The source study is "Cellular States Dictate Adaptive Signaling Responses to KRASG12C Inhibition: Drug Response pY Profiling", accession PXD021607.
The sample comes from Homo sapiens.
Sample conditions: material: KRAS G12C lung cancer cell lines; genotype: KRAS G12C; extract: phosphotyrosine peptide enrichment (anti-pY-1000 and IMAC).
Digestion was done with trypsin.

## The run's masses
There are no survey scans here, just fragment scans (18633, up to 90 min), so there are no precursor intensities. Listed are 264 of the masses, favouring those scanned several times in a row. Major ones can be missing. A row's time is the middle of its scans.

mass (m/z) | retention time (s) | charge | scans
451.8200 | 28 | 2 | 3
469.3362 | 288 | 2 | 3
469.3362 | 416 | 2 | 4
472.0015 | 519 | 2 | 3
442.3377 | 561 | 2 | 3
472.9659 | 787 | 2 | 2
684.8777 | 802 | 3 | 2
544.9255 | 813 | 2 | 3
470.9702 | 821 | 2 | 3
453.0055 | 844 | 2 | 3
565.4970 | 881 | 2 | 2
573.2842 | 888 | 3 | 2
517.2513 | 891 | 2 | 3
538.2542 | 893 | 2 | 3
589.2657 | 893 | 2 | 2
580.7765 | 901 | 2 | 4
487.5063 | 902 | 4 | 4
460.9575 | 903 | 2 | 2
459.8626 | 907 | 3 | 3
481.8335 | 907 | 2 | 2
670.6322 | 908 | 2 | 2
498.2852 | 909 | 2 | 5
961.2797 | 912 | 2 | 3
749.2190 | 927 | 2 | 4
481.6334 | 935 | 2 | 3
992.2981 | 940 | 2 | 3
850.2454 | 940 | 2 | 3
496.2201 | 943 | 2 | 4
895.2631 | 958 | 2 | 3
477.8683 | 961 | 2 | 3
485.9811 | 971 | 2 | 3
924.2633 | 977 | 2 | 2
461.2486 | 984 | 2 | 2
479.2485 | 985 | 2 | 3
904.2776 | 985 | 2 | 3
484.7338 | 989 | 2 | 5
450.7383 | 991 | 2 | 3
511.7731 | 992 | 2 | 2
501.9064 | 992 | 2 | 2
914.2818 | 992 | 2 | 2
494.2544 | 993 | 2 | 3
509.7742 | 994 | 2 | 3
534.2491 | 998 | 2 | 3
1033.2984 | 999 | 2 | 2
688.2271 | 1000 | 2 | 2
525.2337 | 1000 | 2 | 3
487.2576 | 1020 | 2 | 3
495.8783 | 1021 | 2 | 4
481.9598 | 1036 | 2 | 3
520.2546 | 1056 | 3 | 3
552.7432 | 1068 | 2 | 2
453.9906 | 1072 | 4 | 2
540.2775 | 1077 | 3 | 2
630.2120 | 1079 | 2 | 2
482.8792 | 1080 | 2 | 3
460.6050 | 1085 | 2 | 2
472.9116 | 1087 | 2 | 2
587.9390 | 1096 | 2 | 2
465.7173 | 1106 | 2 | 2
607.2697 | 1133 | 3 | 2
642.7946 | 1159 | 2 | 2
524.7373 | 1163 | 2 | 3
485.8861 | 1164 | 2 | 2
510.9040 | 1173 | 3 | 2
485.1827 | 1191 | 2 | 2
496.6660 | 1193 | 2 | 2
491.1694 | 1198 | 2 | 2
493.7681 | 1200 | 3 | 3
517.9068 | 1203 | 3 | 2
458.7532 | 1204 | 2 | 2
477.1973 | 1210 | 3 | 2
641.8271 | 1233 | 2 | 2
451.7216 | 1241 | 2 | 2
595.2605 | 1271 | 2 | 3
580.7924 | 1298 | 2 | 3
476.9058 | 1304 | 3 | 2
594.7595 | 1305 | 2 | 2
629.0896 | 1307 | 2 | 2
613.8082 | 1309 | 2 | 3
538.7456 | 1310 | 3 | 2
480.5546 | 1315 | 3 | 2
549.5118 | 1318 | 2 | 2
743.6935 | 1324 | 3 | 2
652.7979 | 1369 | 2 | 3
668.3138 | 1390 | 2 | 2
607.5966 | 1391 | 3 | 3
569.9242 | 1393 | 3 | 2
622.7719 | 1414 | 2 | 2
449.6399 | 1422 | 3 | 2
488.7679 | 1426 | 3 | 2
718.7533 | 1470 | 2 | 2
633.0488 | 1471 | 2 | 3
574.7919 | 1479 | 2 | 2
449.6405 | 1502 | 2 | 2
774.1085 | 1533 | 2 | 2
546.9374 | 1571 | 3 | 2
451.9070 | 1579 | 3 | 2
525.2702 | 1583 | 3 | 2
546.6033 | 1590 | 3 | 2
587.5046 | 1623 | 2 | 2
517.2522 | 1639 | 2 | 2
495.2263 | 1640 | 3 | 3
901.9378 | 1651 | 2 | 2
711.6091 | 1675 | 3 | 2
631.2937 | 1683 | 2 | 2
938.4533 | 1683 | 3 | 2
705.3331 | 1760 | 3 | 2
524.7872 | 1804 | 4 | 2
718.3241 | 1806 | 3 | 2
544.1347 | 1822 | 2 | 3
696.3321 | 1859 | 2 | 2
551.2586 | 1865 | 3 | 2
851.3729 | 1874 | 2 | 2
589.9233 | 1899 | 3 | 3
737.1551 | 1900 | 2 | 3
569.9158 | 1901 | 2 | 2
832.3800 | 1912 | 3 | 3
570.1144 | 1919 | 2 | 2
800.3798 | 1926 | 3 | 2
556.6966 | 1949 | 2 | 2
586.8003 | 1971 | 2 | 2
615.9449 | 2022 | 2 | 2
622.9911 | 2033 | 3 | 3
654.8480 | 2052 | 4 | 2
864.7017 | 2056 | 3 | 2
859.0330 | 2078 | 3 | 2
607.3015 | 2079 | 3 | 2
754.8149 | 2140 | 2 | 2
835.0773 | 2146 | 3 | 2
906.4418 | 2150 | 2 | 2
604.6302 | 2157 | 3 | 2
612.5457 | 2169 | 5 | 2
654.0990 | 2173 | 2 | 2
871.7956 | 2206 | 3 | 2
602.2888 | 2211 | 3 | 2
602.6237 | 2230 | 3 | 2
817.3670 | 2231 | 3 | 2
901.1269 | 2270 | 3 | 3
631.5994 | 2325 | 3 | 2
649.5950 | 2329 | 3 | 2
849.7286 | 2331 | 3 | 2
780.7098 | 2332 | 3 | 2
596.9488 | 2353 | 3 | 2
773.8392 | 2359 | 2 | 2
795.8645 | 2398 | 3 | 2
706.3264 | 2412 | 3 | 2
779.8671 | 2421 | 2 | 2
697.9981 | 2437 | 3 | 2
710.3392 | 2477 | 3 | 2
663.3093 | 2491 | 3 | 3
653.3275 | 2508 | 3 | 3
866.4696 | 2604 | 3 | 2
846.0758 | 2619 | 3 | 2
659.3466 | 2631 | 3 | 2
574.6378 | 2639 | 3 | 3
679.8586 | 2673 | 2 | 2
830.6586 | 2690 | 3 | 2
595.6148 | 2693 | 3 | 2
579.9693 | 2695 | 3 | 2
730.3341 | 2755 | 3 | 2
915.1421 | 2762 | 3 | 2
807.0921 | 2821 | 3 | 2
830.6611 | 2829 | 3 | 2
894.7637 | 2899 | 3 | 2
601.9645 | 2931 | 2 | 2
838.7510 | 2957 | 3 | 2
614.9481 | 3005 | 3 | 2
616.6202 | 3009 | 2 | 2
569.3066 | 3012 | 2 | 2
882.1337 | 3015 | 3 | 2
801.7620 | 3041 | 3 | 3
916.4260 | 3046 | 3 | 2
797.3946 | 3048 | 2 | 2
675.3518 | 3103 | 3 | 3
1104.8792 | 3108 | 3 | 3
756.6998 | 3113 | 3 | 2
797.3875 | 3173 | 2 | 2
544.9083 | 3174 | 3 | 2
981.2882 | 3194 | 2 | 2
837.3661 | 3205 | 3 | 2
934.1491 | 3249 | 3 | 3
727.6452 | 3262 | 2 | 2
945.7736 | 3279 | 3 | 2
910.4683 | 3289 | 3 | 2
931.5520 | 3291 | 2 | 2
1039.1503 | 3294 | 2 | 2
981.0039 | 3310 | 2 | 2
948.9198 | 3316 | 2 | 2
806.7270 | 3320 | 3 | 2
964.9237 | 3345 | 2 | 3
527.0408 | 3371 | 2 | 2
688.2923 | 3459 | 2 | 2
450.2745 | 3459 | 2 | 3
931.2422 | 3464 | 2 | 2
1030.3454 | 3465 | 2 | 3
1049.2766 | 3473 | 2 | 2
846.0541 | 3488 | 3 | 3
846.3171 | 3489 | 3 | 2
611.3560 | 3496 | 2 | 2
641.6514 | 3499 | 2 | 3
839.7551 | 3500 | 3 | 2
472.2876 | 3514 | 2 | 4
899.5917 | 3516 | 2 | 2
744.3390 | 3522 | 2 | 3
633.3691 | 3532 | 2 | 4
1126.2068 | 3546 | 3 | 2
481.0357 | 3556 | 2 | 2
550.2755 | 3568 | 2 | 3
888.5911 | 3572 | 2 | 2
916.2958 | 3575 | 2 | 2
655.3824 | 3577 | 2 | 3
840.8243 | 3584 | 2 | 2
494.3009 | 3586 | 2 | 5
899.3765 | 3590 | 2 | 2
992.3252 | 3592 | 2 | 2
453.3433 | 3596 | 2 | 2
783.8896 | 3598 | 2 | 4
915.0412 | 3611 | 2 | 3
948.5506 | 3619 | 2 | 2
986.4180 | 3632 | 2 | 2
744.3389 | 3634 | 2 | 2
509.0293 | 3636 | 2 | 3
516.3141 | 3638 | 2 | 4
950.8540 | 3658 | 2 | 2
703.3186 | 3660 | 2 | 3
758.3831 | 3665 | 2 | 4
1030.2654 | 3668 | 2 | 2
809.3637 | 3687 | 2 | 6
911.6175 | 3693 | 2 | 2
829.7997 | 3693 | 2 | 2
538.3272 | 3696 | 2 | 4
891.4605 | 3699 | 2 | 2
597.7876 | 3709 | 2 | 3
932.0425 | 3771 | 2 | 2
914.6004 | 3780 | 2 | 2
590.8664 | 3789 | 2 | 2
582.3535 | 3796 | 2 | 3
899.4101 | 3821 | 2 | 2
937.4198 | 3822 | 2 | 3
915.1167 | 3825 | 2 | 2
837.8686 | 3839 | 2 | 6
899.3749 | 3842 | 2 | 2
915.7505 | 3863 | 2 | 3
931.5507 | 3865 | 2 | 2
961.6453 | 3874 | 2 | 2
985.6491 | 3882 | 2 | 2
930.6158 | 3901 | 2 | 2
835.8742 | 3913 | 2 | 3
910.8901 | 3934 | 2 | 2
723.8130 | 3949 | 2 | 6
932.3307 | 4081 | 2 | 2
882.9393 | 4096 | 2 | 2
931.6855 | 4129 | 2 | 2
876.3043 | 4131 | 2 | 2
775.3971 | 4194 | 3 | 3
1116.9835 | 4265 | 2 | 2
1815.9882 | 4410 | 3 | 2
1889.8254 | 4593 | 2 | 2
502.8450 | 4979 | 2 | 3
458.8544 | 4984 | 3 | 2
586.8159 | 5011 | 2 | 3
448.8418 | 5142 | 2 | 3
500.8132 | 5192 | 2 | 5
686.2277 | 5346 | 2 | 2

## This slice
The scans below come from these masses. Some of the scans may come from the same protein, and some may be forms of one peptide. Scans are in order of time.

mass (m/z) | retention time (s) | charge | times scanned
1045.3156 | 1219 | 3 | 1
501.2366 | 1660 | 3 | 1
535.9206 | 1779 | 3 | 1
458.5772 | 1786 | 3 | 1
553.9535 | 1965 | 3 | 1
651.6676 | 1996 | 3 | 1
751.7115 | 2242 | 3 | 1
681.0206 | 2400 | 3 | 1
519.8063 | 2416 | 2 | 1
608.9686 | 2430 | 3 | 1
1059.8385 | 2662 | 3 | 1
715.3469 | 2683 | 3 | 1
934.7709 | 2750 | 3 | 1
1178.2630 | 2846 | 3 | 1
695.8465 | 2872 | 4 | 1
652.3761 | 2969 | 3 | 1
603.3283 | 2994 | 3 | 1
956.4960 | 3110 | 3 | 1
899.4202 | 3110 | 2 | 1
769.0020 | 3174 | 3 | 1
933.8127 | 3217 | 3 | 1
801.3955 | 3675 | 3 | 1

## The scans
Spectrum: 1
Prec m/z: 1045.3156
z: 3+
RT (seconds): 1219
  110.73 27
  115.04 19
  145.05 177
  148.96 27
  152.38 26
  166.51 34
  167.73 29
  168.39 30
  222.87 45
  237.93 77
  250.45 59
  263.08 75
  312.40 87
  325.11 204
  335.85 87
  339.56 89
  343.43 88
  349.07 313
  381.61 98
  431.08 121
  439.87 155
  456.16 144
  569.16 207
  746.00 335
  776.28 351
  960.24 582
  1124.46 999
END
Matches: unknown

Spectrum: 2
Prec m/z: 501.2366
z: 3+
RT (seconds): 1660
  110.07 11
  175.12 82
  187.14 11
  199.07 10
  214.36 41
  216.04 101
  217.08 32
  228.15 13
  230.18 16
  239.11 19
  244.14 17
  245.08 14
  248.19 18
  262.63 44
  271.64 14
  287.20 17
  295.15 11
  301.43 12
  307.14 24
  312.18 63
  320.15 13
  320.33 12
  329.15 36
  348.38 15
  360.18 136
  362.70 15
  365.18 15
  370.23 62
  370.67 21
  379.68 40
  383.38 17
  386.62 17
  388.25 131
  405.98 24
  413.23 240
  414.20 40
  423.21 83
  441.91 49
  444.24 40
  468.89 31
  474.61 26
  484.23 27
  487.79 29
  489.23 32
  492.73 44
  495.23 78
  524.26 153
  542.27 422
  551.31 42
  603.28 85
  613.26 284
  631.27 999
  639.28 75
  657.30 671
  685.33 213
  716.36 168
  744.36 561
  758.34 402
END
Matches:
  (tmt)-GTY(ph)LTDETHR (prob. 99%)
From: Membrane cofactor protein (CD46, P15529)
Peak annotations:
- 175.12: y1
- 312.18: y2
- 413.23: y3
- 542.27: y4
- 271.64: y4++
- 657.30: y5
- 329.15: y5++
- 758.34: y6
- 379.68: y6++
- 631.27: b3
- 744.36: b4
- 295.15: y2-NH3
- 524.26: y4-H2O
- 262.63: y4-H2O++
- 639.28: y5-H2O
- 320.15: y5-H2O++
- 370.67: y6-H2O++
- 613.26: b3-H2O
- 603.28: a3
- 716.36: a4
- 495.23: parent-H2O+++
- 199.07: internal TD-H2O
- 217.08: internal TD
- 239.11: internal TH
- 245.08: internal DE
- 110.07: H immonium
- 216.04: Y(ph) immonium

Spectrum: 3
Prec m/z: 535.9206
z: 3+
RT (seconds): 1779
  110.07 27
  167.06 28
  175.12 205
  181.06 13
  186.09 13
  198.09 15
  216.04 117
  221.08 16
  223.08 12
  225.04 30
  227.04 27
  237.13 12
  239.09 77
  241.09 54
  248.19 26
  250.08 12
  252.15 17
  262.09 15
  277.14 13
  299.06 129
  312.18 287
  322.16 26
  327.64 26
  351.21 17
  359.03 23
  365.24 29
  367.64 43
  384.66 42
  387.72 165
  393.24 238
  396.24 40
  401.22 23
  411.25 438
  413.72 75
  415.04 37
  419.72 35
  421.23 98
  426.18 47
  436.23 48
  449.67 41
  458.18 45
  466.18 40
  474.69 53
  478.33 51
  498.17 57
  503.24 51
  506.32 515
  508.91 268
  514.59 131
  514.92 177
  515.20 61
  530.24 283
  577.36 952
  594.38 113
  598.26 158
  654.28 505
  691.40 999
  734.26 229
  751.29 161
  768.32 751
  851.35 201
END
Matches:
  (tmt)-YLANM(ox)NY(ph)VHR (prob. 99%)
From: Ephrin type-A receptor 2 (EPHA2, P29317)
Peak annotations:
- 175.12: y1
- 312.18: y2
- 411.25: y3
- 654.28: y4
- 327.64: y4++
- 768.32: y5
- 384.66: y5++
- 458.18: y6++
- 515.20: y7++
- 393.24: b1
- 506.32: b2
- 577.36: b3
- 691.40: b4
- 751.29: y5-NH3
- 851.35: y6-CH4SO
- 426.18: y6-CH4SO++
- 449.67: y6-NH3++
- 365.24: a1
- 478.33: a2
- 514.59: parent-CH4SO+++
- 530.24: parent-NH3+++
- 186.09: internal AN
- 237.13: internal VH
- 262.09: internal NM(ox)
- 110.07: H immonium
- 216.04: Y(ph) immonium
- 514.92: parent-CH4SO+++ isotope

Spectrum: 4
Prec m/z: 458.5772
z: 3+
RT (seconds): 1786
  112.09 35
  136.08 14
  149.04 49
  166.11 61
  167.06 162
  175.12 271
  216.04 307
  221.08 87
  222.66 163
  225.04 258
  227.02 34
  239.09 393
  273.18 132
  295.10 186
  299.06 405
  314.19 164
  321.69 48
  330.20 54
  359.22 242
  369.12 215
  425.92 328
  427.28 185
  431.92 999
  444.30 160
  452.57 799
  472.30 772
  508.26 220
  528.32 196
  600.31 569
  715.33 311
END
Matches:
  (tmt)-EIY(ph)NTIRR (prob. 99%)
From: Ras GTPase-activating protein 1 (RASA1, P20936)
Peak annotations:
- 175.12: y1
- 166.11: y2++
- 444.30: y3
- 222.66: y3++
- 273.18: y4++
- 330.20: y5++
- 508.26: y7++
- 472.30: b2
- 715.33: b3
- 600.31: b7++
- 314.19: y2-NH3
- 427.28: y3-NH3
- 528.32: y4-NH3
- 321.69: y5-NH3++
- 425.92: parent-H3PO4+++
- 452.57: parent-H2O+++
- 112.09: R-NH3 immonium
- 136.08: Y immonium
- 216.04: Y(ph) immonium

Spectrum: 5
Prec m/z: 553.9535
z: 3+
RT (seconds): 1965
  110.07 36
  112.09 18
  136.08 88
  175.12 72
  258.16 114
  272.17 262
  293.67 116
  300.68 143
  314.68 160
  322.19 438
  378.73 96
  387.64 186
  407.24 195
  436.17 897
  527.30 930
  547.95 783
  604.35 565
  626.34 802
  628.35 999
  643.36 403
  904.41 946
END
Matches:
  (tmt)-SSSLY(ph)GLGASRPR (prob. 90%)
From: Keratin, type II cytoskeletal 7 (KRT7, P08729) (or a close relative)
Peak annotations:
- 175.12: y1
- 272.17: y2
- 258.16: y4++
- 293.67: y5++
- 643.36: y6
- 322.19: y6++
- 378.73: y7++
- 407.24: y8++
- 604.35: b4
- 904.41: b6
- 626.34: y6-NH3
- 547.95: parent-H2O+++
- 112.09: R-NH3 immonium
- 136.08: Y immonium

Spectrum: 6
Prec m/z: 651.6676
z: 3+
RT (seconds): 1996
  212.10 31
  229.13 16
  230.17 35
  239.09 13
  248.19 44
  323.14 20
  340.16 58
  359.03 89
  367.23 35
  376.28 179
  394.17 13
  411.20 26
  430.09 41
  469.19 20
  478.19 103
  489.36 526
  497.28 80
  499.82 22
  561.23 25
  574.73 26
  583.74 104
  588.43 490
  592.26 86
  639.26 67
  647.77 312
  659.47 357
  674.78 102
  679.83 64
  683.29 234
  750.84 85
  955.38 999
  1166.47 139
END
Matches:
  (tmt)-HTY(ph)EDPNQAVLK(tmt) (prob. 99%)
From: Ephrin type-A receptor 2 (EPHA2, P29317)
Peak annotations:
- 376.28: y1
- 489.36: y2
- 588.43: y3
- 659.47: y4
- 499.82: y7++
- 367.23: b1
- 955.38: b5
- 478.19: b5++
- 1166.47: b7
- 583.74: b7++
- 647.77: b8++
- 683.29: b9++
- 469.19: b5-H2O++
- 574.73: b7-H2O++
- 639.26: b8-NH3++
- 674.78: b9-NH3++
- 212.10: internal PN
- 340.16: internal PNQ
- 411.20: internal PNQA
- 230.17: tag ion

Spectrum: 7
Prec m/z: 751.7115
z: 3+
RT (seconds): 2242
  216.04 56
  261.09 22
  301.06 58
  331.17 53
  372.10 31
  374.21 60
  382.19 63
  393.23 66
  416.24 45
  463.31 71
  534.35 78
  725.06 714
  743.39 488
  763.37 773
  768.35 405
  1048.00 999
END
Matches:
  (tmt)-YMEDSTY(ph)YK(tmt)ASK(tmt) (prob. 50%)
  (tmt)-YMEDSTYY(ph)K(tmt)ASK(tmt) (prob. 35%)
From: Focal adhesion kinase 1 (PTK2, Q05397)
Peak annotations, taking the likeliest candidate:
- 463.31: y2
- 534.35: y3
- 743.39: y8++
- 393.23: b1
- 768.35: b4
- 216.04: Y(ph) immonium

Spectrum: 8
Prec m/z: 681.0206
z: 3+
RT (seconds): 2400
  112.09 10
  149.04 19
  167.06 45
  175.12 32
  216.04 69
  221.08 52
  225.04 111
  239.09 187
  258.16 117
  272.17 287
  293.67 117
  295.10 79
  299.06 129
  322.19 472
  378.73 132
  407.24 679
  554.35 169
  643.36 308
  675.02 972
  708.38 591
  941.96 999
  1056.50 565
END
Matches:
  (tmt)-PGGLGSSSLY(ph)GLGASRPR (prob. 50%)
  (tmt)-PGGLGS(ph)SSLYGLGASRPR (prob. 20%)
  (tmt)-PGGLGSS(ph)SLYGLGASRPR (prob. 15%)
  (tmt)-PGGLGSSS(ph)LYGLGASRPR (prob. 15%)
From: Keratin, type II cytoskeletal 7 (KRT7, P08729) (or a close relative)
Peak annotations, taking the likeliest candidate:
- 175.12: y1
- 272.17: y2
- 258.16: y4++
- 293.67: y5++
- 643.36: y6
- 322.19: y6++
- 378.73: y7++
- 407.24: y8++
- 1056.50: y9
- 554.35: b4
- 675.02: parent-H2O+++
- 112.09: R-NH3 immonium
- 216.04: Y(ph) immonium

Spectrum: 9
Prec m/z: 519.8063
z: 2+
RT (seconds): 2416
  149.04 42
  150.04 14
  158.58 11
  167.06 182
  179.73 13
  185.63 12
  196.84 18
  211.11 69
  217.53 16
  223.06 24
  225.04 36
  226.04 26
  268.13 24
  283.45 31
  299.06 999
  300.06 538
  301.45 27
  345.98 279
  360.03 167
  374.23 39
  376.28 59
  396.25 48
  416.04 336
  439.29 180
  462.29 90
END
Matches: unassigned

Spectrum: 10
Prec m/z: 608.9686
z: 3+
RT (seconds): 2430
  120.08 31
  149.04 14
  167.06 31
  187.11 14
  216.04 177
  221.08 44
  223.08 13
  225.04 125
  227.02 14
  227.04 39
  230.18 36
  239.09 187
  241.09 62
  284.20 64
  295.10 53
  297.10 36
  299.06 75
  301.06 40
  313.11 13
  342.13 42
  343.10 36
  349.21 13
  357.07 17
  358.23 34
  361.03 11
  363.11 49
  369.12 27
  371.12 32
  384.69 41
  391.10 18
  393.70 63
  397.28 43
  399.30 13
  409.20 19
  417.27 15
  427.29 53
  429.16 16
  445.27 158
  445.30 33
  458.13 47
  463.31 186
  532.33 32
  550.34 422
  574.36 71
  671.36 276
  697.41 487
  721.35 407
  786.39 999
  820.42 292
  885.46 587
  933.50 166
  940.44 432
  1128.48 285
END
Matches:
  (tmt)-QSPEDVY(ph)FSK(tmt)S (prob. 99%)
From: Ephrin type-A receptor 2 (EPHA2, P29317)
Peak annotations:
- 463.31: y2
- 550.34: y3
- 697.41: y4
- 349.21: y4++
- 940.44: y5
- 358.23: b1
- 445.27: b2
- 671.36: b4
- 786.39: b5
- 885.46: b6
- 1128.48: b7
- 445.30: y2-H2O
- 532.33: y3-H2O
- 417.27: a2
- 342.13: internal PED
- 343.10: internal VY(ph)
- 429.16: internal SPED
- 458.13: internal DVY(ph)
- 120.08: F immonium
- 216.04: Y(ph) immonium

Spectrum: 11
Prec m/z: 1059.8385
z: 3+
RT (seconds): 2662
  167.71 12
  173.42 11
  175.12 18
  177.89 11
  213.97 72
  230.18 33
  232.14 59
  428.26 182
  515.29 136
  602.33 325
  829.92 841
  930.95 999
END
Matches:
  (tmt)-SYK(tmt)APYTC(cam)GGDSDQY(ph)VLMSSPVGR picked at isotope +1 (prob. 75%)
From: Insulin receptor substrate 2 (IRS2, Q9Y4H2), if the peptide is right
Peak annotations:
- 175.12: y1
- 232.14: y2
- 428.26: y4
- 515.29: y5
- 602.33: y6
- 829.92: b11++
- 930.95: b13++

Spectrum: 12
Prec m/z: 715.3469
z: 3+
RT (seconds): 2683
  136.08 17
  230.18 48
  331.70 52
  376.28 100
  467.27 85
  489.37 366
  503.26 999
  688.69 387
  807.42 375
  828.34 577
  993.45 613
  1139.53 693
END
Matches:
  (tmt)-FERPMDY(ph)YEDLK(tmt) (prob. 45%)
  (tmt)-FERPMDYY(ph)EDLK(tmt) (prob. 45%)
From: Nectin-3 (NECTIN3, Q9NQS3)
Peak annotations, taking the likeliest candidate:
- 376.28: y1
- 489.37: y2
- 1139.53: y6
- 331.70: b3++
- 503.26: b6++
- 828.34: b10++
- 136.08: Y immonium

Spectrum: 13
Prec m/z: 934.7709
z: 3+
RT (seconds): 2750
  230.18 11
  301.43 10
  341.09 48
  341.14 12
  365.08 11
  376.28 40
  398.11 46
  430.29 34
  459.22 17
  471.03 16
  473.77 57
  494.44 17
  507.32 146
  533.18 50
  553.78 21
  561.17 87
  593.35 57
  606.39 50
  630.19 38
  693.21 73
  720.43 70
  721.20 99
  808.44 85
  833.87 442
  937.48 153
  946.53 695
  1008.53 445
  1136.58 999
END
Matches:
  (tmt)-TVYSQEAQPY(ph)GYC(cam)PENVMK(tmt) (prob. 65%)
  (tmt)-TVYSQEAQPYGY(ph)C(cam)PENVMK(tmt) (prob. 30%)
From: InaD-like protein (PATJ, Q8NI35)
Peak annotations, taking the likeliest candidate:
- 376.28: y1
- 507.32: y2
- 606.39: y3
- 720.43: y4
- 946.53: y6
- 473.77: y6++
- 553.78: y7++
- 833.87: y11++
- 430.29: b2
- 593.35: b3
- 808.44: b5
- 937.48: b6
- 1008.53: b7
- 1136.58: b8
- 341.09: internal PY(ph)
- 341.14: internal PEN
- 398.11: internal PY(ph)G
- 561.17: internal PY(ph)GY

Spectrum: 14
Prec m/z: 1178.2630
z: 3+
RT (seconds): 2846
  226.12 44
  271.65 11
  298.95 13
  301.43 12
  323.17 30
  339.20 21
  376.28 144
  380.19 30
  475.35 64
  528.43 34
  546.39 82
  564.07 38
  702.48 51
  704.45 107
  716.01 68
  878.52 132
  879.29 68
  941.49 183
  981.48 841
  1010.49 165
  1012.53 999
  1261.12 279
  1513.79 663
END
Matches:
  (tmt)-GPTSGPQSAPQIYGPPQYNIQY(ph)SSSAAVK(tmt) picked at isotope +1 (prob. 45%)
  (tmt)-GPTSGPQSAPQIYGPPQY(ph)NIQYSSSAAVK(tmt) picked at isotope +1 (prob. 35%)
From: Erbin (ERBIN, Q96RT1), if the peptide is right
Peak annotations, taking the likeliest candidate:
- 376.28: y1
- 475.35: y2
- 546.39: y3
- 704.45: y5
- 878.52: y7
- 981.48: y15++
- 941.49: b8
- 1012.53: b9
- 1513.79: b13
- 226.12: internal PQ
- 323.17: internal PPQ
- 339.20: internal PQI
- 380.19: internal GPPQ

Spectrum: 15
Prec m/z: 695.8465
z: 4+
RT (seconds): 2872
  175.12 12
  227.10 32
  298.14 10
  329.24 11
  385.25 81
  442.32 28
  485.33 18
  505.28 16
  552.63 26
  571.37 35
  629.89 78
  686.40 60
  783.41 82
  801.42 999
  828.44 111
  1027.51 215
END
Matches:
  (tmt)-VLEDDPEAT(ph)Y(ph)TTSGGK(tmt)IPIR (prob. 60%)
  (tmt)-VLEDDPEATY(ph)TTS(ph)GGK(tmt)IPIR (prob. 10%)
  (tmt)-VLEDDPEATY(ph)T(ph)TSGGK(tmt)IPIR (prob. 10%)
  (tmt)-VLEDDPEATY(ph)TT(ph)SGGK(tmt)IPIR (prob. 10%)
From: Ephrin type-A receptor 2 (EPHA2, P29317)
Peak annotations, taking the likeliest candidate:
- 175.12: y1
- 385.25: y3
- 485.33: y7++
- 629.89: y10++
- 329.24: b1
- 442.32: b2
- 571.37: b3
- 686.40: b4
- 801.42: b5
- 1027.51: b7
- 828.44: y13-H3PO4++
- 783.41: b5-H2O
- 227.10: internal PE
- 298.14: internal PEA

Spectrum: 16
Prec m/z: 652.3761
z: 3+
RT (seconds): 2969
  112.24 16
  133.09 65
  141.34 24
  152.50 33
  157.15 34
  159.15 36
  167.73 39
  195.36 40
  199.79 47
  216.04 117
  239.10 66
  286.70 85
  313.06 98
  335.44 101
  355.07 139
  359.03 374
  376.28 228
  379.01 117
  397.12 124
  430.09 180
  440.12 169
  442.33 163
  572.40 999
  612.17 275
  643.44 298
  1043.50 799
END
Matches:
  (tmt)-LVPSSSY(ph)VAVAPVK(tmt) (prob. 80%)
From: Isoform XA of Plasma membrane calcium-transporting ATPase 4 (ATP2B4, P23634-2) (or a close relative), if the peptide is right
Peak annotations:
- 376.28: y1
- 572.40: y3
- 286.70: y3++
- 643.44: y4
- 442.33: b2
- 1043.50: b7
- 216.04: Y(ph) immonium

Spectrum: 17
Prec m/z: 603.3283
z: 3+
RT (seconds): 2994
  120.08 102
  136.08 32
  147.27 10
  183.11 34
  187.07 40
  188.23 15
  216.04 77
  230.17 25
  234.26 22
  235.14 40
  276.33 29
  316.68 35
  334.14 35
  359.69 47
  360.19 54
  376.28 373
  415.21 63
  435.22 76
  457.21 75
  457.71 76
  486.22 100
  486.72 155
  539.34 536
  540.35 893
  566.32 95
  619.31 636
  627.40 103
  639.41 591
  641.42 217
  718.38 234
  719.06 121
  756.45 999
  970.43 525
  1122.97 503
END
Matches:
  (tmt)-VIGAGEFGEVY(ph)K(tmt) picked at isotope +1 (prob. 30%)
From: Ephrin type-A receptor 2 (EPHA2, P29317) (or a close relative), if the peptide is right
Peak annotations:
- 376.28: y1
- 619.31: y2
- 718.38: y3
- 359.69: y3++
- 627.40: b5
- 756.45: b6
- 415.21: y4-H2O++
- 334.14: internal GEF
- 120.08: F immonium
- 136.08: Y immonium
- 216.04: Y(ph) immonium
- 230.17: tag ion
- 360.19: y3++ isotope

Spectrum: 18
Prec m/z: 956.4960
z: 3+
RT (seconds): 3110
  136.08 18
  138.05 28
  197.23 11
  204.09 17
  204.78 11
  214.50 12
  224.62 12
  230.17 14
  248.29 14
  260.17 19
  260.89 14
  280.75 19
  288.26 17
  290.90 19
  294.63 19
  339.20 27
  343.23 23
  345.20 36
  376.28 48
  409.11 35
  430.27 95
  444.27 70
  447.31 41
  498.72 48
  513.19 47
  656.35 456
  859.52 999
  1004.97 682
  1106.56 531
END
Matches:
  (tmt)-DVPDGPLLREETY(ph)DVPPAFAK(tmt) (prob. 90%)
From: Breast cancer anti-estrogen resistance protein 1 (BCAR1, P56945)
Peak annotations:
- 376.28: y1
- 447.31: y2
- 859.52: y6
- 430.27: y6++
- 1106.56: y17++
- 345.20: b1
- 444.27: b2
- 656.35: b4
- 1004.97: b15++
- 136.08: Y immonium
- 230.17: tag ion

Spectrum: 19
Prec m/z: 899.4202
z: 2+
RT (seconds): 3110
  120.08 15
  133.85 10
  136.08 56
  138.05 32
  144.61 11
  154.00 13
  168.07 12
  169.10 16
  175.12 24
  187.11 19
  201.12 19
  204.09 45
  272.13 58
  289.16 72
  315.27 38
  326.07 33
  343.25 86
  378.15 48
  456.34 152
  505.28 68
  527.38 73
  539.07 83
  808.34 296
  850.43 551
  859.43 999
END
Matches:
  (tmt)-IIAMC(cam)GDY(ph)YIGGR (prob. 60%)
  (tmt)-IIAMC(cam)GDYY(ph)IGGR (prob. 40%)
From: Ras GTPase-activating protein 1 (RASA1, P20936)
Peak annotations, taking the likeliest candidate:
- 175.12: y1
- 289.16: y3
- 808.34: y6
- 343.25: b1
- 456.34: b2
- 527.38: b3
- 272.13: y3-NH3
- 850.43: parent-H3PO4++
- 136.08: Y immonium

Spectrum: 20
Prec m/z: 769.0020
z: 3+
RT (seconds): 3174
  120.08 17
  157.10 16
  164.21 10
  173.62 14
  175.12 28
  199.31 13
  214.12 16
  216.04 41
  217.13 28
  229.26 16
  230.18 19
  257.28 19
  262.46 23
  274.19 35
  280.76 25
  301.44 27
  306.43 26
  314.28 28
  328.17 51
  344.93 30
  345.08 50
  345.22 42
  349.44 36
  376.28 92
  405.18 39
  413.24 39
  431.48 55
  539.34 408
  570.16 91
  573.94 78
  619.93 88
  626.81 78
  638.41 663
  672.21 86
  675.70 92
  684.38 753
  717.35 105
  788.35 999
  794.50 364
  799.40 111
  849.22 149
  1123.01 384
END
Matches:
  (tmt)-TY(ph)VDPFTY(ph)EDPNQAVR picked at isotope +1 (prob. 50%)
  (tmt)-TY(ph)VDPFT(ph)YEDPNQAVR picked at isotope +1 (prob. 5%)
From: Ephrin type-A receptor 4 (EPHA4, P54764), if the peptide is right
Peak annotations, taking the likeliest candidate:
- 175.12: y1
- 274.19: y2
- 345.22: y3
- 684.38: y6
- 799.40: y7
- 788.35: b4
- 120.08: F immonium
- 216.04: Y(ph) immonium

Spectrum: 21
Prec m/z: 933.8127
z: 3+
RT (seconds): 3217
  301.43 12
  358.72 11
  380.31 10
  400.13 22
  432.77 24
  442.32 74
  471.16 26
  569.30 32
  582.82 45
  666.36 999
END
Matches:
  (tmt)-VLPPEVADGGVVDSGVY(ph)AVPPPAER (prob. 55%)
From: Breast cancer anti-estrogen resistance protein 1 (BCAR1, P56945), if the peptide is right
Peak annotations:
- 569.30: y5
- 666.36: y6
- 442.32: b2
- 400.13: internal GVY(ph)
- 471.16: internal GVY(ph)A

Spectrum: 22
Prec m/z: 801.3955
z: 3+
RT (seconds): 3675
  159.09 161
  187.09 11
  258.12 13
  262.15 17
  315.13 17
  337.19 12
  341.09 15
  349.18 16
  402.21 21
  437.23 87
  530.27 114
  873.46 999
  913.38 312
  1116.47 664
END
Matches:
  (tmt)-DASVAEAWLLGQEPY(ph)LSSR picked at isotope +1 (prob. 60%)
From: Spectrin beta chain, non-erythrocytic 1 (SPTBN1, Q01082), if the peptide is right
Peak annotations:
- 262.15: y2
- 349.18: y3
- 1116.47: y9
- 873.46: b7
- 913.38: y7-H2O
- 258.12: internal AW
- 315.13: internal GQE
- 341.09: internal PY(ph)
- 159.09: W immonium

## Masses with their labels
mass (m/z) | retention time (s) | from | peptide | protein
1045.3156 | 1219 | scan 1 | unknown | -
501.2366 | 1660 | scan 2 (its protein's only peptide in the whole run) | (tmt)-GTY(ph)LTDETHR | CD46 (rests on one peptide)
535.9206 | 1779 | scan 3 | (tmt)-YLANM(ox)NY(ph)VHR | EPHA2
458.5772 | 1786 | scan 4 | (tmt)-EIY(ph)NTIRR | RASA1
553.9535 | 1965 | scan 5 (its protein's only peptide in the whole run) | (tmt)-SSSLY(ph)GLGASRPR | KRT7 (or a close relative) (rests on one peptide)
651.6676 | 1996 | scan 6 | (tmt)-HTY(ph)EDPNQAVLK(tmt) | EPHA2
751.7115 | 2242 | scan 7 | (tmt)-YMEDSTY(ph)YK(tmt)ASK(tmt) (site uncertain) | PTK2
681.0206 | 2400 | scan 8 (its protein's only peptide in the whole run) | (tmt)-PGGLGSSSLY(ph)GLGASRPR (site uncertain) | KRT7 (or a close relative) (rests on one peptide)
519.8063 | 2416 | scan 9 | unknown | -
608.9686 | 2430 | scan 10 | (tmt)-QSPEDVY(ph)FSK(tmt)S | EPHA2
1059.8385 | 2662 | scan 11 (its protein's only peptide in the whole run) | (tmt)-SYK(tmt)APYTC(cam)GGDSDQY(ph)VLMSSPVGR picked at isotope +1 (uncertain) | IRS2, if the peptide is right (rests on one peptide)
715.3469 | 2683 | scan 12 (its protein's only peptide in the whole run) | (tmt)-FERPMDY(ph)YEDLK(tmt) (site uncertain) | NECTIN3 (rests on one peptide)
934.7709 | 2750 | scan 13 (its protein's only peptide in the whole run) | (tmt)-TVYSQEAQPY(ph)GYC(cam)PENVMK(tmt) (site uncertain) | PATJ (rests on one peptide)
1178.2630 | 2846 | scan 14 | (tmt)-GPTSGPQSAPQIYGPPQYNIQY(ph)SSSAAVK(tmt) picked at isotope +1 (only a guess) | ERBIN, if the peptide is right
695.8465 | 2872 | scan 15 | (tmt)-VLEDDPEAT(ph)Y(ph)TTSGGK(tmt)IPIR (site uncertain) | EPHA2
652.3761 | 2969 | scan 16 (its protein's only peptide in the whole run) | (tmt)-LVPSSSY(ph)VAVAPVK(tmt) (uncertain) | ATP2B4 (or a close relative), if the peptide is right (rests on one peptide)
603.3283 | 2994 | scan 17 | (tmt)-VIGAGEFGEVY(ph)K(tmt) picked at isotope +1 (only a guess) | EPHA2 (or a close relative), if the peptide is right
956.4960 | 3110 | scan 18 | (tmt)-DVPDGPLLREETY(ph)DVPPAFAK(tmt) | BCAR1
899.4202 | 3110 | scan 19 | (tmt)-IIAMC(cam)GDY(ph)YIGGR (site uncertain) | RASA1
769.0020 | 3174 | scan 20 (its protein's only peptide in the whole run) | (tmt)-TY(ph)VDPFTY(ph)EDPNQAVR picked at isotope +1 (only a guess) | EPHA4, if the peptide is right (rests on one peptide)
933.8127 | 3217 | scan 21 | (tmt)-VLPPEVADGGVVDSGVY(ph)AVPPPAER (uncertain) | BCAR1, if the peptide is right
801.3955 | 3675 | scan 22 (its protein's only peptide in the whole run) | (tmt)-DASVAEAWLLGQEPY(ph)LSSR picked at isotope +1 (uncertain) | SPTBN1, if the peptide is right (rests on one peptide)

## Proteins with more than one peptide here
- Scans 3, 6, 10 and 15: 4 peptides of Ephrin type-A receptor 2 (EPHA2, P29317). These scans cover residues 569-579, 592-603, 729-738 and 763-782 of its 976 residues. Scan 17 may belong here too.
- Scans 4 and 19: 2 peptides of Ras GTPase-activating protein 1 (RASA1, P20936). These scans cover residues 232-244 and 458-465 of its 1047 residues.
- Scans 5 and 8: 2 peptides of Keratin, type II cytoskeletal 7 (KRT7, P08729). These scans cover residues 31-48 of its 469 residues.